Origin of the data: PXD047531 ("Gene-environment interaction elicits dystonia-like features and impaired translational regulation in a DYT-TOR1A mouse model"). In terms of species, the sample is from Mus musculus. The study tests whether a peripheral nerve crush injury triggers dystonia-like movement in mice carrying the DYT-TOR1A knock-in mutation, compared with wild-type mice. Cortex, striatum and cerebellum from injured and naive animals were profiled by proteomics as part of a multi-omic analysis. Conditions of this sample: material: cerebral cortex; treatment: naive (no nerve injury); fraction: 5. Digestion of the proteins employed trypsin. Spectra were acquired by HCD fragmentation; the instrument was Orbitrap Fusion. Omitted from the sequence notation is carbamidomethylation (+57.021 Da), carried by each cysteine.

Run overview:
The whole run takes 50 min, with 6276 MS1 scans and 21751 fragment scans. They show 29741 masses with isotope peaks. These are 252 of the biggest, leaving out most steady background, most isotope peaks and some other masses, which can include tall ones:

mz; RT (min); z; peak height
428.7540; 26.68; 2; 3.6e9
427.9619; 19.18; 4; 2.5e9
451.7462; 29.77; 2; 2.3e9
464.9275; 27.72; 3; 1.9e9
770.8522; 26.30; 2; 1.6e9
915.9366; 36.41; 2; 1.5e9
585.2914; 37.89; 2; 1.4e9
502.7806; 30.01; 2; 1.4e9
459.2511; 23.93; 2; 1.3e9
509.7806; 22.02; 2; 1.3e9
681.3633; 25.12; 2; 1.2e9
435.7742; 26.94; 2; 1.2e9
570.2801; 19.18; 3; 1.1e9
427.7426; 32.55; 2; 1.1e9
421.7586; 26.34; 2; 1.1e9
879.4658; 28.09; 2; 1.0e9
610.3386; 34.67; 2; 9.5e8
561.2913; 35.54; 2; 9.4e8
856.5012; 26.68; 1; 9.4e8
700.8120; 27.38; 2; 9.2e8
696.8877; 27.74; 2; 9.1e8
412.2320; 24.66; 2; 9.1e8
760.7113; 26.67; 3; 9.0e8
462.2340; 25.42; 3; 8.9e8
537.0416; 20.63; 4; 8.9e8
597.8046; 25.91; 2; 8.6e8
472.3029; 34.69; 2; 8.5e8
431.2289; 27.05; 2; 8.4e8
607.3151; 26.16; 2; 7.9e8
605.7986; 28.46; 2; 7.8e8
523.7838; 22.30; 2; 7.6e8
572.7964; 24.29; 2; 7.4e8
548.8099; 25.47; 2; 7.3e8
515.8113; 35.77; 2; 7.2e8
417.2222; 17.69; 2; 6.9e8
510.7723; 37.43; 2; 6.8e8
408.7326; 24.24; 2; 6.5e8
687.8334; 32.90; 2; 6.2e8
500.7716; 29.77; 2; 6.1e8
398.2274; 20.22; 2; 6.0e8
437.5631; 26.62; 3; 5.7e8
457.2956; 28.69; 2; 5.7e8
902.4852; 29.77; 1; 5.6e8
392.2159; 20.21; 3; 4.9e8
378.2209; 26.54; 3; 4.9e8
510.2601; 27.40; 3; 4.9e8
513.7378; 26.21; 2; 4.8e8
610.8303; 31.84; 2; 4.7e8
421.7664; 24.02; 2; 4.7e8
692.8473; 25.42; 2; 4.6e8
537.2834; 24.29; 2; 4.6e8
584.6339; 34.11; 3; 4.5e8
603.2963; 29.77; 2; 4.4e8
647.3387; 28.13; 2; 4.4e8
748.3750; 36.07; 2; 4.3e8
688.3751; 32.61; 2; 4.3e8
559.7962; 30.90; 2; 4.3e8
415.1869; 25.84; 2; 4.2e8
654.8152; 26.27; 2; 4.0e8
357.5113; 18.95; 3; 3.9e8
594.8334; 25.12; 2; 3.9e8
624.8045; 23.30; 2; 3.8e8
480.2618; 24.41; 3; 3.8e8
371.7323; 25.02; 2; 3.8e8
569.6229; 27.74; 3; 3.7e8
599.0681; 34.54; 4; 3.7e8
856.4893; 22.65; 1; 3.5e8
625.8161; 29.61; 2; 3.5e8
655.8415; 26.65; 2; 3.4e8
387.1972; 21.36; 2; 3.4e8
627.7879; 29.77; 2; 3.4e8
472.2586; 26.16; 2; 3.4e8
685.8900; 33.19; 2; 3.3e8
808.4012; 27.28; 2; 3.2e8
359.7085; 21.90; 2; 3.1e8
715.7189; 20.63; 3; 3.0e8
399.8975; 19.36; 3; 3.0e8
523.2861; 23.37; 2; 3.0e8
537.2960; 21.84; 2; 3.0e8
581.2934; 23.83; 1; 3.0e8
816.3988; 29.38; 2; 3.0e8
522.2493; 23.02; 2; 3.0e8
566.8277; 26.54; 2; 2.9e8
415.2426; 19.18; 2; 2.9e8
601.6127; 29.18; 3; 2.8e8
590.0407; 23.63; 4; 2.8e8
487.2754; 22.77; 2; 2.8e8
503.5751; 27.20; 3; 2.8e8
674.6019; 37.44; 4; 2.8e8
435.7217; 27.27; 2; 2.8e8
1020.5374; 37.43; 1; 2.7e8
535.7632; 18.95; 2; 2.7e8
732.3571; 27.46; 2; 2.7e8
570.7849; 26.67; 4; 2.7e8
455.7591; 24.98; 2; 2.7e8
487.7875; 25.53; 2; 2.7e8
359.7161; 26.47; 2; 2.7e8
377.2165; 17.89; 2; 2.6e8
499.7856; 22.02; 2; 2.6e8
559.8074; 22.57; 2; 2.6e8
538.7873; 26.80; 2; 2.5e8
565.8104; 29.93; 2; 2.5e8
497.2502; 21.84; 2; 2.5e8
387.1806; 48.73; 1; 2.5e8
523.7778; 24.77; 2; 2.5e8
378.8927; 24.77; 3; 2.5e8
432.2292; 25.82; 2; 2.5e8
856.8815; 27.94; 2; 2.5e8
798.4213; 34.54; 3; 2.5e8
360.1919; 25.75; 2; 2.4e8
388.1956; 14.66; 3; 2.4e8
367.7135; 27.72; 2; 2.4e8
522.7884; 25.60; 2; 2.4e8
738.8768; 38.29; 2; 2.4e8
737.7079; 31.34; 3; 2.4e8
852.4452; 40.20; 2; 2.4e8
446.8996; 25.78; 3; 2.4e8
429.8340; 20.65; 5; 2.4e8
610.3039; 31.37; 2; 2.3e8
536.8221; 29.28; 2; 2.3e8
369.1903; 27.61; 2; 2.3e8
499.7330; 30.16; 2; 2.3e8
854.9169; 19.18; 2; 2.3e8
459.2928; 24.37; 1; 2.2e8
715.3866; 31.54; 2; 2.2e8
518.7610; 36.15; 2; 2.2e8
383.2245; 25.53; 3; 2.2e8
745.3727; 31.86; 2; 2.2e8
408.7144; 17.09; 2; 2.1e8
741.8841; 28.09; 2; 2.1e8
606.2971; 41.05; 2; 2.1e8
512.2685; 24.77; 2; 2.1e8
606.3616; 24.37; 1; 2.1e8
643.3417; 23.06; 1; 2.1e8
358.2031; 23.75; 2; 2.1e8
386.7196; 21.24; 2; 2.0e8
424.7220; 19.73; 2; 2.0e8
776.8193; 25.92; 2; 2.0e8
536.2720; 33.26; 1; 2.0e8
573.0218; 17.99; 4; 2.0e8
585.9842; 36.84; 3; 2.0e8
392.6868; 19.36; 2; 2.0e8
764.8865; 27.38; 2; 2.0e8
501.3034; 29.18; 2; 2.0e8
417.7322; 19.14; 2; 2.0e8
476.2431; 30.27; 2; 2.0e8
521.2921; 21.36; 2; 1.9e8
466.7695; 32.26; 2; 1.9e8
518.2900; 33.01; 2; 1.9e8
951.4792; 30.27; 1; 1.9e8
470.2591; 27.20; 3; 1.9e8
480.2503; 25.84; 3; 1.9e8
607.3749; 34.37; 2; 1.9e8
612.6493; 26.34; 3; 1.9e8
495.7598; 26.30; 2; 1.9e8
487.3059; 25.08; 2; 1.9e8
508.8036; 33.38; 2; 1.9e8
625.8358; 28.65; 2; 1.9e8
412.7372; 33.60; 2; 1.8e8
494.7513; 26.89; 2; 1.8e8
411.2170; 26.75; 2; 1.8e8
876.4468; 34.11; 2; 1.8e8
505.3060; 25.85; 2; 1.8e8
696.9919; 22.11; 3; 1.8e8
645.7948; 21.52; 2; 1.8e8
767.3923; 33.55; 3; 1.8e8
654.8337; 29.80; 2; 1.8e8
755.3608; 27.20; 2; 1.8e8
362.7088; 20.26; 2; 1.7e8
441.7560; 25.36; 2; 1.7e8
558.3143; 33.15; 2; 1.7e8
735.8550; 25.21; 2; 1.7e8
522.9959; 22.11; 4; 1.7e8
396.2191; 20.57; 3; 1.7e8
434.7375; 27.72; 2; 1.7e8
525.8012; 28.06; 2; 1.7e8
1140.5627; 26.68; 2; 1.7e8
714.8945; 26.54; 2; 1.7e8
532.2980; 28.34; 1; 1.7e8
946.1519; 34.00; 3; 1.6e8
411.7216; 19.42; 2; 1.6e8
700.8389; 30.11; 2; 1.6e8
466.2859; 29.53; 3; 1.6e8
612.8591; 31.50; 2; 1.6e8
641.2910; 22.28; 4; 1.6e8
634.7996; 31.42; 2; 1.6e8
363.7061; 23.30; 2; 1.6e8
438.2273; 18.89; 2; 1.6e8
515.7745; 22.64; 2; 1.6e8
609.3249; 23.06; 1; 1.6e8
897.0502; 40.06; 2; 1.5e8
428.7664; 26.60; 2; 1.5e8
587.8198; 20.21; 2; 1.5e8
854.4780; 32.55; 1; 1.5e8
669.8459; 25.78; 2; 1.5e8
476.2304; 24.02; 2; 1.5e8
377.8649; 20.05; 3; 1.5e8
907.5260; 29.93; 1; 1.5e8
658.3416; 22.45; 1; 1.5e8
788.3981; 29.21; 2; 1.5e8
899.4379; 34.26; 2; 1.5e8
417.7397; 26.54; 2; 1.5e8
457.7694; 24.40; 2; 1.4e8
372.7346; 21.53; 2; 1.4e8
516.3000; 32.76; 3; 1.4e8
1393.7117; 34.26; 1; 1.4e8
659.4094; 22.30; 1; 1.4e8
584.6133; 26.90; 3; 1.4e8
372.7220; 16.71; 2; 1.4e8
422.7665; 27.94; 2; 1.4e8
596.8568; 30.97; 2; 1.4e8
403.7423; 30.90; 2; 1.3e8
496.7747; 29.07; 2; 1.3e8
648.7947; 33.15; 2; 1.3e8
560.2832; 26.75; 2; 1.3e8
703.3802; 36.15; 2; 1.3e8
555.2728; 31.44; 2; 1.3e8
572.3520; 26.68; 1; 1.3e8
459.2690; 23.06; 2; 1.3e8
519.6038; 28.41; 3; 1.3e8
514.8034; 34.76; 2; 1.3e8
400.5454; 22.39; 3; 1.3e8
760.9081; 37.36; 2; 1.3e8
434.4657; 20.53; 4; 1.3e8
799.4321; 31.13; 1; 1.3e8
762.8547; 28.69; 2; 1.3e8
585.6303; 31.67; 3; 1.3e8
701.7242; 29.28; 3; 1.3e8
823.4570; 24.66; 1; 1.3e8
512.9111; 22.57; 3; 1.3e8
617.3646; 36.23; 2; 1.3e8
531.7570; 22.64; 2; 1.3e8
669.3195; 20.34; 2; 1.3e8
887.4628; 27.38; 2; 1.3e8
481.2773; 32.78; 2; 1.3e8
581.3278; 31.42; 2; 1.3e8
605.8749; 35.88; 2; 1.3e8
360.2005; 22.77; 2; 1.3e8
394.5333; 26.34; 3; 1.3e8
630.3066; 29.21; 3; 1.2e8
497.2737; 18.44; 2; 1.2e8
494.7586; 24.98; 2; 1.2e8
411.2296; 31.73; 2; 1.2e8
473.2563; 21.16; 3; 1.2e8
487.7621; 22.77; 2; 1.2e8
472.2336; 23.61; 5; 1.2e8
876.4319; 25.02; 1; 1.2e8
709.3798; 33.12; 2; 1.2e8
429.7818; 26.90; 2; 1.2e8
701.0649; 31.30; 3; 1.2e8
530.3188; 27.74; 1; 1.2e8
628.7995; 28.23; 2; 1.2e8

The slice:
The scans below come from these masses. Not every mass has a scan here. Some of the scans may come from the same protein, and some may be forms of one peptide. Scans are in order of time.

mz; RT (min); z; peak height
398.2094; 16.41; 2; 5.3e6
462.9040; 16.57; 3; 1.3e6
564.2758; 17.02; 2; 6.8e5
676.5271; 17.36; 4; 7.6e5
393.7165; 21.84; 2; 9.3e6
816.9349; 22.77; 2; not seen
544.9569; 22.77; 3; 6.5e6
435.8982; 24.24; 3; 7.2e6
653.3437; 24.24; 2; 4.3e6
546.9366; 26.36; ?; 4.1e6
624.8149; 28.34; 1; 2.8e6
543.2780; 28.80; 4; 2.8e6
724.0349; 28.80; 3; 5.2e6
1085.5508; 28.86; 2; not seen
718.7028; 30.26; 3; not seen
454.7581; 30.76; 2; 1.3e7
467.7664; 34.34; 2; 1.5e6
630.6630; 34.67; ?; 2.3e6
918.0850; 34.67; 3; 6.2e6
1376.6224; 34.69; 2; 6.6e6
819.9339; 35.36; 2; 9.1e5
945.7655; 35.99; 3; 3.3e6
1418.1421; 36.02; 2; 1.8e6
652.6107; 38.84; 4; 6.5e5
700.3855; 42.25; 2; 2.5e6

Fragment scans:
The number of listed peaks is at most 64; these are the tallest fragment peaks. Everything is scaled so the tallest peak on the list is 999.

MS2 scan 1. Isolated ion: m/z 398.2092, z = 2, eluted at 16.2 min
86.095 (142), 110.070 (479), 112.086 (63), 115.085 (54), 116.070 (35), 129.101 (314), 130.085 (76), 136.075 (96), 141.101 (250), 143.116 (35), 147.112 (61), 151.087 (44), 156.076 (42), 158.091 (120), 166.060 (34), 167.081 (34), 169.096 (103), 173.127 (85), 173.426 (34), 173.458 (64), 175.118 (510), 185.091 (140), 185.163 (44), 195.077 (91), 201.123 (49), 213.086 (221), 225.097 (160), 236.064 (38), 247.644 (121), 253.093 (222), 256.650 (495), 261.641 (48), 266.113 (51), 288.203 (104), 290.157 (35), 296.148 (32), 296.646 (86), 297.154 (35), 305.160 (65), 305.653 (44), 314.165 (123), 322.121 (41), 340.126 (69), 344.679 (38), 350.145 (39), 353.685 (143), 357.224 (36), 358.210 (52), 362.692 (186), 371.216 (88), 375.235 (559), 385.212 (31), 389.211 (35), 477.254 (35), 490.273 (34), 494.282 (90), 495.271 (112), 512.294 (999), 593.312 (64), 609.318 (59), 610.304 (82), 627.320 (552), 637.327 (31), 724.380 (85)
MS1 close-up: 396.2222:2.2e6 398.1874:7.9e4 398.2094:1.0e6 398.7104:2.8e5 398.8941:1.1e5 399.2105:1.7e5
Ion assignments: y1 at 175.118, y2 at 288.203, y3 at 375.235, y4 at 512.294, y4++ at 256.650, y5 at 627.320, y5++ at 314.165, y6 at 724.380, y6++ at 362.692, b2 at 169.096, y1-NH3 at 158.091, y3-H2O at 357.224, y3-NH3 at 358.210, y4-H2O at 494.282, y4-NH3 at 495.271, y4-H2O++ at 247.644, y5-H2O at 609.318, y5-H2O++ at 305.160, y5-NH3++ at 305.653, y6-H2O++ at 353.685, b2-H2O at 151.087, b3-H2O at 266.113, a2 at 141.101, int. SL-CO at 173.127, int. PD-CO at 185.091, int. SL at 201.123, int. PD at 213.086, int. HS at 225.097, int. DH at 253.093, int. DHS at 340.126, int. PDH at 350.145, imm(L/I) at 86.095, imm(H) at 110.070, imm(R-NH3) at 112.086
Proposed peptide: APDHSLR [secure]
From: Tubulin-folding cofactor B (Tbcb, Q9D1E6)

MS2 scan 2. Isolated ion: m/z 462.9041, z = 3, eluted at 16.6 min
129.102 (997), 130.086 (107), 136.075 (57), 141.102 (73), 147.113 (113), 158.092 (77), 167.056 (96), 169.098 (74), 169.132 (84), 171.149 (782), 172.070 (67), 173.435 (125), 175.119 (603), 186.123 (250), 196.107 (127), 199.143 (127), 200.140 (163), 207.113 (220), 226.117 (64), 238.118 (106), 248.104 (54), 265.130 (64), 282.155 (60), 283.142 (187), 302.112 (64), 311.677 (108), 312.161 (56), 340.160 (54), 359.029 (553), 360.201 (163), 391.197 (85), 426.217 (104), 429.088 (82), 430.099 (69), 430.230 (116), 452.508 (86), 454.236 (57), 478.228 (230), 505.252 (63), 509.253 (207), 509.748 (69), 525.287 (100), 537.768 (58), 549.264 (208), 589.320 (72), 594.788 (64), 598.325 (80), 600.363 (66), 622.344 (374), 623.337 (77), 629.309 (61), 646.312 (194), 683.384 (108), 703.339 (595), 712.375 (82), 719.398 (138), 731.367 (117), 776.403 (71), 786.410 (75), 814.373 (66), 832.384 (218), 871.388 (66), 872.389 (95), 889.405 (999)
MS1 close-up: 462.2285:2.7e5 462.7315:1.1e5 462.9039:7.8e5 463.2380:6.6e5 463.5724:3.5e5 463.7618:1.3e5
Ion assignments: y1 at 175.119, y3 at 391.197, y4 at 478.228, y5 at 549.264, y6 at 646.312, y7 at 703.339, y8 at 832.384, y9 at 889.405, y10++ at 509.253, y11++ at 537.768, y12++ at 594.788, b2 at 199.143, y1-NH3 at 158.092, y8-H2O at 814.373, y9-H2O at 871.388, y9-NH3 at 872.389, a2 at 171.149, int. PA-CO at 141.102, int. PA at 169.098, int. NG at 172.070, int. GK at 186.123, int. GPA at 226.117
Proposed peptide: VVNGKGEGPASTDR [secure]
From: Neuronal cell adhesion molecule (Nrcam, Q810U4)

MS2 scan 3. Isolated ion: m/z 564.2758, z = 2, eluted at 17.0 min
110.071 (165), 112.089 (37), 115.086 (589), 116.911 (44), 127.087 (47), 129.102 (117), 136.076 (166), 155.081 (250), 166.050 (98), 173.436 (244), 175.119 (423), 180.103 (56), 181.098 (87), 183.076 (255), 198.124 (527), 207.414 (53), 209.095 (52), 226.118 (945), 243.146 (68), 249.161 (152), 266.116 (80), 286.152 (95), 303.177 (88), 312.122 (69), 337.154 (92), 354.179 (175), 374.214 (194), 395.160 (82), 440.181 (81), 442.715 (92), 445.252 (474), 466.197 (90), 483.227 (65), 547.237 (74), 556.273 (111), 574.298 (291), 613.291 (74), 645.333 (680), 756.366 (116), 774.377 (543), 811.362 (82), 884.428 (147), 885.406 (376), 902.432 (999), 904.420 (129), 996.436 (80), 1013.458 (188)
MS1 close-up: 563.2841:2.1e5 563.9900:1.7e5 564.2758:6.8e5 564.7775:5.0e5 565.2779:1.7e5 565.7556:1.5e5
Ion assignments: y1 at 175.119, y2 at 303.177, y3 at 374.214, y4 at 445.252, y5 at 574.298, y6 at 645.333, y7 at 774.377, y8 at 902.432, b2 at 226.118, b3 at 354.179, b4 at 483.227, y2-NH3 at 286.152, y7-H2O at 756.366, y8-H2O at 884.428, y8-NH3 at 885.406, y8-H2O++ at 442.715, y9-NH3 at 1013.458, b2-NH3 at 209.095, b3-NH3 at 337.154, b4-NH3 at 466.197, a2 at 198.124
Proposed peptide: (+26)-AQQEAEAAQR [probable]
From: Tubulin-folding cofactor B (Tbcb, Q9D1E6)

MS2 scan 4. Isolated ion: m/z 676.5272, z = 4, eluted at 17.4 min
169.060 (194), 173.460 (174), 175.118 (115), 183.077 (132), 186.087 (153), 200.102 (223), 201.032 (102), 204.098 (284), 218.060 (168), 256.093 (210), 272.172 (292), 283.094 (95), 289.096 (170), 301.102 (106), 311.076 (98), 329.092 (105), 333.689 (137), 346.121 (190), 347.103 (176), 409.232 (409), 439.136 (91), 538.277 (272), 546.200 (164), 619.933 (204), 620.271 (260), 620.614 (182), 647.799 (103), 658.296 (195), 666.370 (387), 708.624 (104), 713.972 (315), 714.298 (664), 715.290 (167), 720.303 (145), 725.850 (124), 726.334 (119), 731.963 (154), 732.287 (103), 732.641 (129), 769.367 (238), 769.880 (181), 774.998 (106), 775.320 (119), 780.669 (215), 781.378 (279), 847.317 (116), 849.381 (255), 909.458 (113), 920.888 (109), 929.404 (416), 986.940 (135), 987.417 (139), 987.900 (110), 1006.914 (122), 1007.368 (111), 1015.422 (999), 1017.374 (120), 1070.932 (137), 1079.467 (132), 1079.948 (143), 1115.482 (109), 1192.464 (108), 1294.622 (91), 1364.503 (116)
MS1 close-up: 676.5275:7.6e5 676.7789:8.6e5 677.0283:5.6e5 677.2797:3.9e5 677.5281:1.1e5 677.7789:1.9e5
Ion assignments: y1 at 175.118, y2 at 272.172, y3 at 409.232, y4 at 538.277, y5 at 666.370, y5++ at 333.689, y7 at 909.458, y11++ at 647.799, y12++ at 725.850, y13++ at 769.367, y14++ at 849.381, y15++ at 929.404, y15+++ at 619.933, y17++ at 1015.422, y18++ at 1079.467, b3 at 347.103, b5 at 546.200, y15-NH3++ at 920.888, y17-NH3++ at 1006.914, y18-NH3++ at 1070.932, b2-H2O at 169.060, b3-H2O at 329.092, int. QG at 186.087, int. QA at 200.102, int. GC at 218.060, int. CQ at 289.096, int. GCQ at 346.121, y15+++ 13C at 620.271
Proposed peptide: (ac)-SGCQAQGDCCSRPCGAQDKEHPR [secure]
From: Methylthioribulose-1-phosphate dehydratase (Apip, Q9WVQ5)

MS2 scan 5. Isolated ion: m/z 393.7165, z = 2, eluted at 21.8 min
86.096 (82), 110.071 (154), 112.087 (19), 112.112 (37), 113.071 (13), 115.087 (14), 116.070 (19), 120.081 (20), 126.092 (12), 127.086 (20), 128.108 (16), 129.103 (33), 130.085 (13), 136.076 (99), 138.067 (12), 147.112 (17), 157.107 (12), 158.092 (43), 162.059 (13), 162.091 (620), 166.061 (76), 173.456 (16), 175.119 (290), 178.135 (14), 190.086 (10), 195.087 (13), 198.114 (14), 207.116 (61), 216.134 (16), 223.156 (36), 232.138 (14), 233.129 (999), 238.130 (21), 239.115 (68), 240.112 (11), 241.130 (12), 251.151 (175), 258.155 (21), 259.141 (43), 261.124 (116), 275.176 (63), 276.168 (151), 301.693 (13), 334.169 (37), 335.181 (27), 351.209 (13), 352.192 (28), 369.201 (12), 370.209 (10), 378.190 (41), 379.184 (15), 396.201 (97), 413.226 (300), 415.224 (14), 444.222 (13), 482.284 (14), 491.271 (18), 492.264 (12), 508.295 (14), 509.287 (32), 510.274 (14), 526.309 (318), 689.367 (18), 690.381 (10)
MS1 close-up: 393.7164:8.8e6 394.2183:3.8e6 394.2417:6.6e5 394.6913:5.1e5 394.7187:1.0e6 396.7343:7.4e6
Ion assignments: no assignments
Proposed peptide: no reliable match

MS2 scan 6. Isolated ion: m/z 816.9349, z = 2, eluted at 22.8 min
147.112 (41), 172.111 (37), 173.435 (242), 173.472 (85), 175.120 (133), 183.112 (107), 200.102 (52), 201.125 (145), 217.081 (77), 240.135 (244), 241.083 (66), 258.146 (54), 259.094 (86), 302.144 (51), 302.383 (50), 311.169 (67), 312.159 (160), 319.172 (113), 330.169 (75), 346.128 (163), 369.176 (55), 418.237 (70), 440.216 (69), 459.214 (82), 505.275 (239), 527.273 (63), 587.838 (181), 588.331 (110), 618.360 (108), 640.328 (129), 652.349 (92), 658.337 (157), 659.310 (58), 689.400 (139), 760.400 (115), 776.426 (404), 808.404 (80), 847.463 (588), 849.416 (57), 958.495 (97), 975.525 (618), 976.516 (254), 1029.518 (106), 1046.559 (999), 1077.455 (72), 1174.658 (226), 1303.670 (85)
Ion assignments: y1 at 175.120, y3 at 319.172, y4 at 418.237, y5 at 505.275, y6 at 618.360, y7 at 689.400, y8 at 776.426, y9 at 847.463, y10 at 975.525, y11 at 1046.559, y12 at 1174.658, y12++ at 587.838, y13++ at 652.349, y15++ at 760.400, b2 at 201.125, b3 at 330.169, b4 at 459.214, b6 at 658.337, y3-NH3 at 302.144, y10-NH3 at 958.495, y11-NH3 at 1029.518, b2-H2O at 183.112, b3-H2O at 312.159, b6-H2O at 640.328, p-NH3++ at 808.404, int. AQ at 200.102, int. SE at 217.081, int. EK-H2O at 240.135, int. EE-H2O at 241.083, int. EK at 258.146, int. EE at 259.094, int. SEE at 346.128
Proposed peptide: LSEEKAQASAISVGSR [secure]
From: Tubulin-folding cofactor B (Tbcb, Q9D1E6)

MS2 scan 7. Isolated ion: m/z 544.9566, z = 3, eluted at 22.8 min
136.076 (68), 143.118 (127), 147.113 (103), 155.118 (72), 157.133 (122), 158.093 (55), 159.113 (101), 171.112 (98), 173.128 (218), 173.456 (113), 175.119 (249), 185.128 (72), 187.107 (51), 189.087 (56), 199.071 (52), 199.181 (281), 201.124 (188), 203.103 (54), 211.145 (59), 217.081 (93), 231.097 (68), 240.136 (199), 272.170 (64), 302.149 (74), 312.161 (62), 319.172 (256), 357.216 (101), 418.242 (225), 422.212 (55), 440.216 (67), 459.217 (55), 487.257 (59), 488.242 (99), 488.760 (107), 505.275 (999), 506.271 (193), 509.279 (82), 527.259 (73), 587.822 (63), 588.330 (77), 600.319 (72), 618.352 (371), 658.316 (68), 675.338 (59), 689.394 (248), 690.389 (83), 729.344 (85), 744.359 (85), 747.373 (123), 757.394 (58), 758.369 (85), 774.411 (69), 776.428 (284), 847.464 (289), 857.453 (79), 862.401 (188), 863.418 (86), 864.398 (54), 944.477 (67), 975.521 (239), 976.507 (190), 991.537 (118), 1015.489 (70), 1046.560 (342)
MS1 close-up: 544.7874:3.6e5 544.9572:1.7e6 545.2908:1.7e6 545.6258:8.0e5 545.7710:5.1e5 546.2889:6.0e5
The same neutral mass as scan 6, in a different charge state and at about the same time. Shared peaks include scan 6's y4, y5, y6, y7, y8, y9, y10 and y11.
Ion assignments: y1 at 175.119, y3 at 319.172, y4 at 418.242, y5 at 505.275, y6 at 618.352, y7 at 689.394, y8 at 776.428, y9 at 847.464, y10 at 975.521, y11 at 1046.560, y12++ at 587.822, b2 at 201.124, b9 at 944.477, y1-NH3 at 158.093, y3-NH3 at 302.149, y5-H2O at 487.257, y5-NH3 at 488.242, b3-H2O at 312.161, a2 at 173.128, int. AI-CO at 157.133, int. SV-CO at 159.113, int. AI at 185.128, int. SV at 187.107, int. SE-CO at 189.087, int. SE-H2O at 199.071, int. SE at 217.081, int. ISVG at 357.216
Proposed peptide: LSEEKAQASAISVGSR [secure]
From: Tubulin-folding cofactor B (Tbcb, Q9D1E6)

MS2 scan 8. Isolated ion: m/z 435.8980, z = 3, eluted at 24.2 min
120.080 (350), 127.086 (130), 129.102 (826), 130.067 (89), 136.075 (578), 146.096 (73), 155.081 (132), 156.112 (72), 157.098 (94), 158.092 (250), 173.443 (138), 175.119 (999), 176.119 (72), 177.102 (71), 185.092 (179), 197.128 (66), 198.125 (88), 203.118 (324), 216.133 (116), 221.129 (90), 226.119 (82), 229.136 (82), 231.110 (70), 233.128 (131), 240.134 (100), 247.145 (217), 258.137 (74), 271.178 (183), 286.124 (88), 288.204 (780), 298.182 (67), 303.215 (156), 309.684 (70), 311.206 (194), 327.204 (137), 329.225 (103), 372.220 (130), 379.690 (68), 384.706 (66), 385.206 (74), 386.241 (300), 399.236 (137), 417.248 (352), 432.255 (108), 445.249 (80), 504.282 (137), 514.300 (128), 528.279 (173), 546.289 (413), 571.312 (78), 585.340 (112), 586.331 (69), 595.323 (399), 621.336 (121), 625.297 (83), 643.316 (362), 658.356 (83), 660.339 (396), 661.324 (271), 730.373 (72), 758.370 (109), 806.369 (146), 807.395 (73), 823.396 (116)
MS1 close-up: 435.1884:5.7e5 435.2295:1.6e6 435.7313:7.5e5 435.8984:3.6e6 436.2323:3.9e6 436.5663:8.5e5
Ion assignments: y1 at 175.119, y2 at 288.204, y3 at 417.248, y4 at 546.289, y5 at 660.339, y6 at 823.396, b2 at 216.133, b4 at 386.241, y1-NH3 at 158.092, y2-NH3 at 271.178, y3-H2O at 399.236, y4-H2O at 528.279, y6-NH3 at 806.369, b2-H2O at 198.125, b3-H2O at 311.206, int. GP-CO at 127.086, int. GP at 155.081, imm(Y) at 136.075
Proposed peptide: SKLGPYNEELR [secure]
From: Tubulin-folding cofactor B (Tbcb, Q9D1E6)

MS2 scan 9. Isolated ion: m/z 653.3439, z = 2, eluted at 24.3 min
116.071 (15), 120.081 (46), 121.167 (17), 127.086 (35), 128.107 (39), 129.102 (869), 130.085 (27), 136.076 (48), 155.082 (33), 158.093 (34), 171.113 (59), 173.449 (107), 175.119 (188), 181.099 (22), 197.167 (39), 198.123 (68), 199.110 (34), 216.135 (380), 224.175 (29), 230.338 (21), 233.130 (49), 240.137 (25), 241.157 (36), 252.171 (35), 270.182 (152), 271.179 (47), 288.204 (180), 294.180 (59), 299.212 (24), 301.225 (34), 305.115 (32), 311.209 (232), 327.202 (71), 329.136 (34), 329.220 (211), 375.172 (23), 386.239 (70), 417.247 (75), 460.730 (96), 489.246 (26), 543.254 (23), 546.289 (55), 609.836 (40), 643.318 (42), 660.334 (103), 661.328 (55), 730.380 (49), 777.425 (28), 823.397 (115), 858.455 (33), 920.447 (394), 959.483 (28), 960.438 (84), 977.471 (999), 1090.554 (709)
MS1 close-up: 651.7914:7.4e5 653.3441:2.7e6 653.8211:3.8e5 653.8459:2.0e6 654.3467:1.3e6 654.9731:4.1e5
The same neutral mass as scan 8, in a different charge state and at about the same time. Recurring here: scan 8's b2, b4, y1, y2, y3, y4, y5 and y6.
Ion assignments: y1 at 175.119, y2 at 288.204, y3 at 417.247, y4 at 546.289, y5 at 660.334, y6 at 823.397, y7 at 920.447, y7++ at 460.730, y8 at 977.471, y8++ at 489.246, y9 at 1090.554, y10++ at 609.836, b2 at 216.135, b3 at 329.220, b4 at 386.239, y1-NH3 at 158.093, y2-NH3 at 271.179, y8-NH3 at 960.438, b2-H2O at 198.123, b2-NH3 at 199.110, b3-H2O at 311.209, a3 at 301.225, int. GP-CO at 127.086, int. GP at 155.082, int. LG at 171.113, imm(Y) at 136.076
Proposed peptide: SKLGPYNEELR [secure]
From: Tubulin-folding cofactor B (Tbcb, Q9D1E6)

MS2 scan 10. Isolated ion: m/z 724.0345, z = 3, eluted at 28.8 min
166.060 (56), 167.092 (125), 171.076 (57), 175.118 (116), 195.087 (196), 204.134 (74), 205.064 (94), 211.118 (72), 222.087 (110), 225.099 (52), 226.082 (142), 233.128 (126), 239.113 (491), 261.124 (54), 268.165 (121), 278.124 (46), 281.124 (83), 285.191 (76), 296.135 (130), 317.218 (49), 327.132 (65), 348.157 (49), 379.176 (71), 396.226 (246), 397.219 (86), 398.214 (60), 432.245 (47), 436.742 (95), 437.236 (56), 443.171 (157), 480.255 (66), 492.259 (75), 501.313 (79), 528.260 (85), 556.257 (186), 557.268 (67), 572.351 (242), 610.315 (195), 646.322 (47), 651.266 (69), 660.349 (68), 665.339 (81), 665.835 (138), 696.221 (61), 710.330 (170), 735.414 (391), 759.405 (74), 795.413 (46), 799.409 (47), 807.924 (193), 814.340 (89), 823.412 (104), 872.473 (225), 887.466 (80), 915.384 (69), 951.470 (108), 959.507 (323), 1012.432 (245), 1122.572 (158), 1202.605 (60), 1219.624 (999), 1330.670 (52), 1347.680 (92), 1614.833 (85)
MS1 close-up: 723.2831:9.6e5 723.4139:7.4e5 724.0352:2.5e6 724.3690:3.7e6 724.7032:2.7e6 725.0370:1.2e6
Ion assignments: y1 at 175.118, y4 at 501.313, y5 at 572.351, y6 at 735.414, y7 at 872.473, y7++ at 436.742, y8 at 959.507, y8++ at 480.255, y9 at 1122.572, y10 at 1219.624, y10++ at 610.315, y11 at 1347.680, y13++ at 759.405, y14 at 1614.833, y14++ at 807.924, b2 at 239.113, b3 at 296.135, b4 at 443.171, b4++ at 222.087, b5 at 556.257, b7 at 710.330, b8 at 823.412, b9 at 951.470, y10-NH3 at 1202.605, y11-H2O++ at 665.339, y11-NH3++ at 665.835, y14-NH3++ at 799.409, b3-H2O at 278.124, b5-CH4SO at 492.259, a2 at 211.118, a5 at 528.260, a8 at 795.413, int. HG-CO at 167.092, int. HG at 195.087, int. GM(ox) at 205.064, int. SH at 225.099, int. PY-CO at 233.128, int. PY at 261.124, int. LPG at 268.165, int. PYS at 348.157, int. PGLQ at 396.226
Proposed peptide: THGM(ox)LPGLQPYSHYALNVR [secure]
From: Neuronal cell adhesion molecule (Nrcam, Q810U4)

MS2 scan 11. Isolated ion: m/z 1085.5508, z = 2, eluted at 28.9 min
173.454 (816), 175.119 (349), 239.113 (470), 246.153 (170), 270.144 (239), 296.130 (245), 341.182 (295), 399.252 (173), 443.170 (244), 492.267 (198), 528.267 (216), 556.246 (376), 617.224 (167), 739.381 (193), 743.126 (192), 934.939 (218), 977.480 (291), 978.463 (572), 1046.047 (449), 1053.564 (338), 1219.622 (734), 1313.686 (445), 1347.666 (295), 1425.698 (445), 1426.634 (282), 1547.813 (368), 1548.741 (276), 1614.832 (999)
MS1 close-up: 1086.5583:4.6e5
The same neutral mass as scan 10, in a different charge state and at about the same time. Shared peaks include that scan's b2, b3, b4, b5, y1, y10, y11 and y14.
Ion assignments: y1 at 175.119, y10 at 1219.622, y11 at 1347.666, y14 at 1614.832, b2 at 239.113, b3 at 296.130, b4 at 443.170, b5 at 556.246
Proposed peptide: THGM(ox)LPGLQPYSHYALNVR [probable]
From: Neuronal cell adhesion molecule (Nrcam, Q810U4)

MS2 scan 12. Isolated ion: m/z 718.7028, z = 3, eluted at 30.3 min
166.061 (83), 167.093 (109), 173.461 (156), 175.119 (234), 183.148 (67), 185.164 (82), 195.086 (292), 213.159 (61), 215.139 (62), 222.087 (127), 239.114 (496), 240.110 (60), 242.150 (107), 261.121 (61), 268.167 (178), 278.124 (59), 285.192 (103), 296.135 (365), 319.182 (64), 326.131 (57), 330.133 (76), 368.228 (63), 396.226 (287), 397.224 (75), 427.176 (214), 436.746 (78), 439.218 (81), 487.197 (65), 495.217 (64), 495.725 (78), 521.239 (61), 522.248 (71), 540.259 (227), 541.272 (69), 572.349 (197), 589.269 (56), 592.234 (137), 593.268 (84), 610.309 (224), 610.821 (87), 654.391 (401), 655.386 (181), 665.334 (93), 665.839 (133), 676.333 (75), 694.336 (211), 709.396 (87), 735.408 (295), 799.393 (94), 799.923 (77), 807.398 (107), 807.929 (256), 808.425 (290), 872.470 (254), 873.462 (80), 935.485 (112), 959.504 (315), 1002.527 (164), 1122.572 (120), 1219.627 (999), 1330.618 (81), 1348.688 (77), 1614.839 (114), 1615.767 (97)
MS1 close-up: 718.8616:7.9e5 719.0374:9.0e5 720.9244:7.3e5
Relative to scan 10, this peptide measures about 16.00 Da lighter. The peaks in common include scan 10's y7, y7++, y8, y9, y10, y10++, y14 and y14++. Moved by the same mass: that scan's b4 to 427.176, b5 to 540.259, b7 to 694.336, b9 to 935.485.
Ion assignments: y1 at 175.119, y5 at 572.349, y6 at 735.408, y7 at 872.470, y7++ at 436.746, y8 at 959.504, y9 at 1122.572, y10 at 1219.627, y10++ at 610.309, y14 at 1614.839, y14++ at 807.929, b2 at 239.114, b3 at 296.135, b4 at 427.176, b5 at 540.259, b7 at 694.336, b9 at 935.485, y11-H2O++ at 665.334, y11-NH3++ at 665.839, b3-H2O at 278.124, b5-H2O at 522.248, b7-H2O at 676.333, int. HG-CO at 167.093, int. HG at 195.086, int. LQ at 242.150, int. LPG at 268.167, int. HGM at 326.131, int. PGLQ at 396.226, y14++ 13C at 808.425
Proposed peptide: THGMLPGLQPYSHYALNVR [secure]
From: Neuronal cell adhesion molecule (Nrcam, Q810U4)

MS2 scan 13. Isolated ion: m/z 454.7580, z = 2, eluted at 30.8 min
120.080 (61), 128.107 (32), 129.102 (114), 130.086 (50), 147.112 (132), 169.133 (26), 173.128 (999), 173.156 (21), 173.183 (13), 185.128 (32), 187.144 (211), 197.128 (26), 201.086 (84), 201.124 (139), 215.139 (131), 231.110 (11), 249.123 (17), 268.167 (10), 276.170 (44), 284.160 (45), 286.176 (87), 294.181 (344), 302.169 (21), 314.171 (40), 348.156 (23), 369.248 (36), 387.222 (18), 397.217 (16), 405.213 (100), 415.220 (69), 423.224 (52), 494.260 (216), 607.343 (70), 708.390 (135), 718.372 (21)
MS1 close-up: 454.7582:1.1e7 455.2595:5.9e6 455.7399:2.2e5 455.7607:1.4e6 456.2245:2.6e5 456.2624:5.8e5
Ion assignments: y1 at 147.112, y2 at 294.181, y3 at 423.224, y4 at 494.260, y5 at 607.343, y6 at 708.390, b2 at 201.124, b3 at 302.169, y1-H2O at 129.102, y1-NH3 at 130.086, y2-H2O at 276.170, y3-H2O at 405.213, b3-H2O at 284.160, a2 at 173.128, int. IA at 185.128, int. LT-CO at 187.144, int. LT-H2O at 197.128, int. AE at 201.086, int. LT at 215.139, int. TIA-H2O at 268.167, int. TIA at 286.176, int. IAE at 314.171, int. AEF at 348.156, int. TIAE at 415.220, imm(F) at 120.080
Proposed peptide: SLTIAEFK [secure]
From: Tubulin-folding cofactor B (Tbcb, Q9D1E6)

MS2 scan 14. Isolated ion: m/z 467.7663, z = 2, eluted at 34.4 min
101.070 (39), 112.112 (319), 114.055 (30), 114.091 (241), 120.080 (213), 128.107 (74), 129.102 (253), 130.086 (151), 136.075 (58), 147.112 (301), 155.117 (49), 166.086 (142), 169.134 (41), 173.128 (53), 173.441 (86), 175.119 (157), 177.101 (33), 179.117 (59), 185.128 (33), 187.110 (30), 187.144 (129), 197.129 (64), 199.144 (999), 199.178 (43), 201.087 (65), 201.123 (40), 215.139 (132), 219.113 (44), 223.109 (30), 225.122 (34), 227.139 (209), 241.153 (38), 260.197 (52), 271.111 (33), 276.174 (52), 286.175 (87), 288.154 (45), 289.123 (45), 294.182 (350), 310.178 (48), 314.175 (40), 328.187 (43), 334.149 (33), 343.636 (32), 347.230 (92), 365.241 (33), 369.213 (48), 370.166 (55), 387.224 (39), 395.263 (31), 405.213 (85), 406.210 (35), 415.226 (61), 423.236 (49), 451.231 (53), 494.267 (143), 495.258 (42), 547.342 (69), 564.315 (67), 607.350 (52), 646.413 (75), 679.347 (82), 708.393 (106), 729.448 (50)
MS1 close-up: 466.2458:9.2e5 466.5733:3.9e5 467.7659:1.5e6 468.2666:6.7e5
Against scan 13, the neutral mass is about 26.02 Da heavier. The peaks in common include scan 13's y1, y2, y4, y5 and y6. Shifted by that mass: that scan's b2 to 227.139, b3 to 328.187.
Ion assignments: y1 at 147.112, y2 at 294.182, y4 at 494.267, y5 at 607.350, y6 at 708.393, b1 at 114.055, b2 at 227.139, b3 at 328.187, y1-H2O at 129.102, y1-NH3 at 130.086, y3-H2O at 405.213, b3-H2O at 310.178, a2 at 199.144, int. IA at 185.128, int. LT-CO at 187.144, int. LT-H2O at 197.129, int. AE at 201.087, int. LT at 215.139, int. TIA at 286.175, imm(F) at 120.080
Proposed peptide: (+26)-SLTIAEFK [probable]
From: Tubulin-folding cofactor B (Tbcb, Q9D1E6)

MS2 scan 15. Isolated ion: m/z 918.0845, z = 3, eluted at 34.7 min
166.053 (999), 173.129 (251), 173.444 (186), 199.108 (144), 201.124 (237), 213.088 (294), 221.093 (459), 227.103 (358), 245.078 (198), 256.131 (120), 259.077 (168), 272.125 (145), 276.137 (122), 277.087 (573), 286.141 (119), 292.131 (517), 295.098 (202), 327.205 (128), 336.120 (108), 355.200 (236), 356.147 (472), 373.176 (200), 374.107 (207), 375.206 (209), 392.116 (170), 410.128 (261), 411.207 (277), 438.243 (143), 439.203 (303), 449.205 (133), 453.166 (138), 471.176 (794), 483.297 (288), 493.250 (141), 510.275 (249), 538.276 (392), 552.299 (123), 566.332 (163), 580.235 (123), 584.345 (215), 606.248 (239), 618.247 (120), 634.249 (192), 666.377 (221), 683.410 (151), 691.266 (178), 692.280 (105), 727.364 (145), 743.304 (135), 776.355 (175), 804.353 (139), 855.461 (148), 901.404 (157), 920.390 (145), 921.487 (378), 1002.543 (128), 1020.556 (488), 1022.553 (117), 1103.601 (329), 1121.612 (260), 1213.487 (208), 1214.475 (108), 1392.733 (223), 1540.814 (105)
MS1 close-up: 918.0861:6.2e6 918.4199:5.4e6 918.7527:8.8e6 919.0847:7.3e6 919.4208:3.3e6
Ion assignments: y1 at 166.053, y2 at 295.098, y3 at 410.128, y5 at 580.235, y6 at 743.304, y10 at 1213.487, b2 at 221.093, b3 at 292.131, b4 at 439.203, b5 at 538.276, b6 at 666.377, b9 at 921.487, b10 at 1020.556, b11 at 1121.612, b14 at 1392.733, y2-H2O at 277.087, y3-H2O at 392.116, b10-H2O at 1002.543, b11-H2O at 1103.601, b11-H2O++ at 552.299, a4 at 411.207, a5 at 510.275, int. PSA at 256.131, int. VGD at 272.125, int. GAF at 276.137, int. GLD at 286.141, int. DYG at 336.120, int. PSAV at 355.200, int. PEE at 356.147, int. TVGD at 373.176, int. GAFV at 375.206, int. DYGL at 449.205, int. PEED at 471.176, int. PEEDYG at 691.266
Proposed peptide: YGAFVKPSAVTVGDFPEEDYGLDEM(ox) [secure]
From: Tubulin-folding cofactor B (Tbcb, Q9D1E6)

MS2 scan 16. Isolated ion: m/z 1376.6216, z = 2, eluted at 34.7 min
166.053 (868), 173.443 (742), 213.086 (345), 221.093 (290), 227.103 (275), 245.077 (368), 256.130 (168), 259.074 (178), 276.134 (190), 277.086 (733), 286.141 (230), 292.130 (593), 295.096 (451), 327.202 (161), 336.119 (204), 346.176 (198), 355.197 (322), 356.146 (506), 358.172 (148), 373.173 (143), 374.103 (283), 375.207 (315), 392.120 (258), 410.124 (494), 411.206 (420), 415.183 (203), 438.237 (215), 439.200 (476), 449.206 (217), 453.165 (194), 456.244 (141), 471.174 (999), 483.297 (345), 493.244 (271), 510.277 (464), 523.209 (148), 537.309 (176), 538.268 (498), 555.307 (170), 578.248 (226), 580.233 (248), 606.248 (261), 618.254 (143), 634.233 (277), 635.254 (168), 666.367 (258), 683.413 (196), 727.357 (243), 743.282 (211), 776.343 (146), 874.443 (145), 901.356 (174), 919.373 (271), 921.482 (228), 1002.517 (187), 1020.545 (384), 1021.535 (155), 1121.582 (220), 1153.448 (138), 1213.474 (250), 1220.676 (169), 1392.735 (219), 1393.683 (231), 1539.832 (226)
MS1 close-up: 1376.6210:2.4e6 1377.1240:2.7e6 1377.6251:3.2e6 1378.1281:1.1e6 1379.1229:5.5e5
Same neutral mass as scan 15, at another charge and at about the same time. The peaks in common include scan 15's b9, b10, b14, y1, y2, y3, y5 and y10.
Ion assignments: y1 at 166.053, y2 at 295.096, y3 at 410.124, y4 at 523.209, y5 at 580.233, y6 at 743.282, y10 at 1213.474, b2 at 221.093, b3 at 292.130, b4 at 439.200, b5 at 538.268, b6 at 666.367, b9 at 921.482, b10 at 1020.545, b11 at 1121.582, b12 at 1220.676, b14 at 1392.735, y2-H2O at 277.086, y3-H2O at 392.120, b17-H2O++ at 874.443, a4 at 411.206, a5 at 510.277, int. PSA at 256.130, int. GAF at 276.134, int. GLD at 286.141, int. DYG at 336.119, int. PSAV at 355.197, int. PEE at 356.146, int. TVGD at 373.173, int. GAFV at 375.207, int. GLDE at 415.183, int. DYGL at 449.206, int. PSAVT at 456.244, int. PEED at 471.174
Proposed peptide: YGAFVKPSAVTVGDFPEEDYGLDEM(ox) [secure]
From: Tubulin-folding cofactor B (Tbcb, Q9D1E6)

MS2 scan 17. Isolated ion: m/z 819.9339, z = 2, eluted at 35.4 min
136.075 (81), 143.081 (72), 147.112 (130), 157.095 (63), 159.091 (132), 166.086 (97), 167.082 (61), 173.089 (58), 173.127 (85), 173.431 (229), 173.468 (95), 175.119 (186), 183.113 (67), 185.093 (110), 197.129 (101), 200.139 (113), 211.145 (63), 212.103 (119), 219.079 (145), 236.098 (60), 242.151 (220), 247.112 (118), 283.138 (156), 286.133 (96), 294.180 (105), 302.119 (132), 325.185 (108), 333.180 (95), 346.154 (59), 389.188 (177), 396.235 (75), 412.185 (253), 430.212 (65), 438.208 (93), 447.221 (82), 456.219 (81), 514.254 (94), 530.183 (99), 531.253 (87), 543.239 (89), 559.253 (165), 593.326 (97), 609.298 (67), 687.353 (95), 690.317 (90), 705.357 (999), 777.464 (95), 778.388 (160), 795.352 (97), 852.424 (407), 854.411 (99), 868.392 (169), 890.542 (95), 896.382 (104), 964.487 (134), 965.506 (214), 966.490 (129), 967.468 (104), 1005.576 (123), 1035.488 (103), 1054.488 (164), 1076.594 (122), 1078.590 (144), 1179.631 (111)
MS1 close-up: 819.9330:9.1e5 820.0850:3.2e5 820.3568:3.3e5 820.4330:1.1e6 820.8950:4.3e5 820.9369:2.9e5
Ion assignments: y1 at 147.112, y2 at 294.180, y6 at 705.357, y7 at 852.424, y8 at 965.506, y9 at 1078.590, y10 at 1179.631, b2 at 143.081, b3 at 242.151, b4 at 389.188, y6-H2O at 687.353, b4-CH4SO at 325.185, int. PGQ at 283.138, int. PGQE at 412.185, int. PGQEF at 559.253
Proposed peptide: AAVM(ox)ATLLFPGQEFK [secure]
From: Methylthioribulose-1-phosphate dehydratase (Apip, Q9WVQ5)

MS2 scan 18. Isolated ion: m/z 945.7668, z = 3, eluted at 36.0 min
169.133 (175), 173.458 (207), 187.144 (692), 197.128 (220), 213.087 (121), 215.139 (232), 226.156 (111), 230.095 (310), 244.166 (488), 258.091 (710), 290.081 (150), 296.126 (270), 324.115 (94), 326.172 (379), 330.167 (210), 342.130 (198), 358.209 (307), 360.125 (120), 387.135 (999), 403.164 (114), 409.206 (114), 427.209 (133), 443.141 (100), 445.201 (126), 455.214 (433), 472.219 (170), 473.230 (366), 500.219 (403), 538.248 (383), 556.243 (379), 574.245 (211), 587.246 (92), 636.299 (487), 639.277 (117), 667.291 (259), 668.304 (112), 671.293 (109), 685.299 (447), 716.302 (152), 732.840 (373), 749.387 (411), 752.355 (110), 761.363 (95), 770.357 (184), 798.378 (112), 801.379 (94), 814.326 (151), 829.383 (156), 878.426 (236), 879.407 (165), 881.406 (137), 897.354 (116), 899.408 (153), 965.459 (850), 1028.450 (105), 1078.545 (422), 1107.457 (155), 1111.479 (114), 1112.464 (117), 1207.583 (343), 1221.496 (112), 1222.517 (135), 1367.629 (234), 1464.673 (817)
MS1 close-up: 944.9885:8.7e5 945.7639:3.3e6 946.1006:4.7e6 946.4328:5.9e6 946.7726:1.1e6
Ion assignments: y2 at 244.166, y3 at 358.209, y4 at 473.230, y5 at 636.299, y6 at 749.387, y7 at 878.426, y8 at 965.459, y9 at 1078.545, y10 at 1207.583, y11 at 1367.629, y12 at 1464.673, y12++ at 732.840, b2 at 215.139, b3 at 330.167, b4 at 445.201, b5 at 574.245, b6 at 671.293, b7 at 770.357, b8 at 899.408, b9 at 1028.450, y2-H2O at 226.156, b2-H2O at 197.128, b7-H2O at 752.355, b10-H2O at 1111.479, a2 at 187.144, int. PC-CO at 230.095, int. PC at 258.091, int. CE at 290.081, int. EPV at 326.172, int. DEP at 342.130, int. PCE at 387.135, int. CEI at 403.164, int. EPVE at 455.214, int. EIPC at 500.219
Proposed peptide: TIDDEPVEETEIPCEISELYDNPK [secure]
From: Opalin (Opalin, Q7M750)

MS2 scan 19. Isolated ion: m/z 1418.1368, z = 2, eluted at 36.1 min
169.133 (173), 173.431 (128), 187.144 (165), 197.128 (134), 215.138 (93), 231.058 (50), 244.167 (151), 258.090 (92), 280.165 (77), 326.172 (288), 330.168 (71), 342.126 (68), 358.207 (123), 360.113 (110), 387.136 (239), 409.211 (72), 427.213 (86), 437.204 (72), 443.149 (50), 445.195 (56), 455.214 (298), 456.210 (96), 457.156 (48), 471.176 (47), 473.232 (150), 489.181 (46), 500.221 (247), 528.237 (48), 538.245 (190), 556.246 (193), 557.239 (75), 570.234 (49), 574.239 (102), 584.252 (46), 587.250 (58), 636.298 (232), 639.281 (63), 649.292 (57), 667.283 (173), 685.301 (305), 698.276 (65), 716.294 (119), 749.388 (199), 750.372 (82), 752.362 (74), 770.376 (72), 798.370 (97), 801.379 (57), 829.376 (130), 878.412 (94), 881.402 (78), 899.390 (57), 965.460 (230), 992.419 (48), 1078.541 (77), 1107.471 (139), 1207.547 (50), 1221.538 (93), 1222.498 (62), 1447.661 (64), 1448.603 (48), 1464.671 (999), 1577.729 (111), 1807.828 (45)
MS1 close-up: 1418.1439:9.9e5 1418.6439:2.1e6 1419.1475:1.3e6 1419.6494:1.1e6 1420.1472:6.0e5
The same neutral mass as scan 18, at another charge and at about the same time. Shared peaks include that scan's y3, y4, y5, y6, y7, y8, y9 and y12.
Ion assignments: y2 at 244.167, y3 at 358.207, y4 at 473.232, y5 at 636.298, y6 at 749.388, y7 at 878.412, y8 at 965.460, y9 at 1078.541, y12 at 1464.671, y13 at 1577.729, y15 at 1807.828, b2 at 215.138, b3 at 330.168, b4 at 445.195, b5 at 574.239, b8 at 899.390, y4-NH3 at 456.210, y12-NH3 at 1447.661, b2-H2O at 197.128, b8-H2O at 881.402, a2 at 187.144, int. PC at 258.090, int. EPV at 326.172, int. EPVE at 455.214, int. DDEP at 457.156, int. EETE at 489.181, int. PCEIS at 587.250, int. PVEETE at 685.301, int. PCEISE at 716.294
Proposed peptide: TIDDEPVEETEIPCEISELYDNPK [secure]
From: Opalin (Opalin, Q7M750)

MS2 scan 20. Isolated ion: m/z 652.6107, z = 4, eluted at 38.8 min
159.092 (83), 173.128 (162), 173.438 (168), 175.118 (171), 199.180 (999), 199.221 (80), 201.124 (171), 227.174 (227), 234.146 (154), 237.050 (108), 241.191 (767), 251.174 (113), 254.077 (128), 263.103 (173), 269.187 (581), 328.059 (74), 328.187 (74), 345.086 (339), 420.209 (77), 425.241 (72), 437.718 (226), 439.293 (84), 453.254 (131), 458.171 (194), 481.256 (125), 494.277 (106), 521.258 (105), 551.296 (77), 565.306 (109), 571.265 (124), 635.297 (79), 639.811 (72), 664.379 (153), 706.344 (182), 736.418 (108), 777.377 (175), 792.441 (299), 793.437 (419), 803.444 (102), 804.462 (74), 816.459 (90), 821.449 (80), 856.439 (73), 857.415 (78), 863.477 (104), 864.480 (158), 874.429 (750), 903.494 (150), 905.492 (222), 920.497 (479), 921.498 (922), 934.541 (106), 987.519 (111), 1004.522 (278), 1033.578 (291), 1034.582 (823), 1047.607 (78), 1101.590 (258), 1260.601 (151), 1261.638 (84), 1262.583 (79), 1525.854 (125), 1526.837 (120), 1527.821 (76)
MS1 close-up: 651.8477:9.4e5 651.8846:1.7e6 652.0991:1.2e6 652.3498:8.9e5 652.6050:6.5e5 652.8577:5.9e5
Ion assignments: y1 at 175.118, y7 at 816.459, y8 at 903.494, y9 at 1004.522, y10 at 1101.590, y10++ at 551.296, y16++ at 905.492, b2 at 227.174, y9-NH3 at 987.519, b14-H2O++ at 793.437, a2 at 199.180, int. LVD at 328.187, int. DIPV at 425.241, int. PVFH at 481.256
Proposed peptide: LLFDIPVFHPLVDPTSGELDVKR [probable]
From: AKT-interacting protein (Aktip, Q64362)

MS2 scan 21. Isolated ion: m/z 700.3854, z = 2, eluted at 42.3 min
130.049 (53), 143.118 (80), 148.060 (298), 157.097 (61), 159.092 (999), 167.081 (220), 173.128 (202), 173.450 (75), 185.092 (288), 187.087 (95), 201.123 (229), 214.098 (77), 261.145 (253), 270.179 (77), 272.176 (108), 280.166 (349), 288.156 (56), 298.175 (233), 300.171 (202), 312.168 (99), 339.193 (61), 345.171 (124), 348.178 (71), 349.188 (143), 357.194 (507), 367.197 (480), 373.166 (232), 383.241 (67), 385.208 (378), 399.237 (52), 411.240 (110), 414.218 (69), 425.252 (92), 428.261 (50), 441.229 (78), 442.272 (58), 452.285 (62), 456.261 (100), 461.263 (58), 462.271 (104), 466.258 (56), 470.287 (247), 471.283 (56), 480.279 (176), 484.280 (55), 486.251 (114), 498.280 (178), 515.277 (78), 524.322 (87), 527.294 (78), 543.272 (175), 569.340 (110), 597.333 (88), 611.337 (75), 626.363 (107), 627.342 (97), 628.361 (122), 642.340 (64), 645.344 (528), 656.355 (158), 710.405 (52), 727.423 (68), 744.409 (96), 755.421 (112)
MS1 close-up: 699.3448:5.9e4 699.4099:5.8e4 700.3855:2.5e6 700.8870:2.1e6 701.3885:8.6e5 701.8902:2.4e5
Ion assignments: y1 at 148.060, y2 at 261.145, y3 at 348.178, y4 at 461.263, y6 at 645.344, y7 at 744.409, b3 at 357.194, b4 at 543.272, b5 at 656.355, b6 at 755.421, y1-H2O at 130.049, y6-H2O at 627.342, a2 at 143.118, a4 at 515.277, a5 at 628.361, int. PSL-H2O at 280.166, int. SLS at 288.156, int. PSL at 298.175, int. PSLS at 385.208, int. WLV at 399.237, int. LWW at 486.251, imm(W) at 159.092
Proposed peptide: GLWWLVPSLSLE [secure]
From: Opalin (Opalin, Q7M750)

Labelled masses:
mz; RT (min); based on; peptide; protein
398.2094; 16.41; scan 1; APDHSLR; Tbcb
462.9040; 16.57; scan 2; VVNGKGEGPASTDR; Nrcam
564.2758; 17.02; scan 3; (+26)-AQQEAEAAQR; Tbcb
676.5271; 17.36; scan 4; (ac)-SGCQAQGDCCSRPCGAQDKEHPR; Apip
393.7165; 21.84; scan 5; unlabelled; -
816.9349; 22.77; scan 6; LSEEKAQASAISVGSR; Tbcb
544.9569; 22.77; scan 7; LSEEKAQASAISVGSR; Tbcb
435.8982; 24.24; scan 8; SKLGPYNEELR; Tbcb
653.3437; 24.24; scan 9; SKLGPYNEELR; Tbcb
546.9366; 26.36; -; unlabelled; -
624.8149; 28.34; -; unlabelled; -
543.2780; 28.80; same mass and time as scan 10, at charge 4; THGM(ox)LPGLQPYSHYALNVR; Nrcam
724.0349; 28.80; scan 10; THGM(ox)LPGLQPYSHYALNVR; Nrcam
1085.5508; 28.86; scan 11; THGM(ox)LPGLQPYSHYALNVR; Nrcam
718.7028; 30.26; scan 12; THGMLPGLQPYSHYALNVR; Nrcam
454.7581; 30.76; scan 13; SLTIAEFK; Tbcb
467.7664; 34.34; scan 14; (+26)-SLTIAEFK; Tbcb
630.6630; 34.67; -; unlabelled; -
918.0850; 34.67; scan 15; YGAFVKPSAVTVGDFPEEDYGLDEM(ox); Tbcb
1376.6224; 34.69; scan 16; YGAFVKPSAVTVGDFPEEDYGLDEM(ox); Tbcb
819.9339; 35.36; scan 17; AAVM(ox)ATLLFPGQEFK; Apip
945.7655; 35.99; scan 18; TIDDEPVEETEIPCEISELYDNPK; Opalin
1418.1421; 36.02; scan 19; TIDDEPVEETEIPCEISELYDNPK; Opalin
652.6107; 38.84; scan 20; LLFDIPVFHPLVDPTSGELDVKR; Aktip
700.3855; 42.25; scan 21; GLWWLVPSLSLE; Opalin

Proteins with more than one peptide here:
- Scans 1, 3, 6, 7, 8, 9, 13, 14, 15 and 16: 6 peptides of Tubulin-folding cofactor B (Tbcb, Q9D1E6). These scans cover residues 31-38, 128-164, 169-175 and 220-244 of its 244 residues.
- Scans 2, 10, 11 and 12: 2 peptides of Neuronal cell adhesion molecule (Nrcam, Q810U4). These scans cover residues 905-937 of its 1256 residues.
- Scans 4 and 17: 2 peptides of Methylthioribulose-1-phosphate dehydratase (Apip, Q9WVQ5). These scans cover residues 2-24 and 119-133 of its 241 residues.
- Scans 18, 19 and 21: 2 peptides of Opalin (Opalin, Q7M750). These scans cover residues 59-82 and 132-143 of its 143 residues.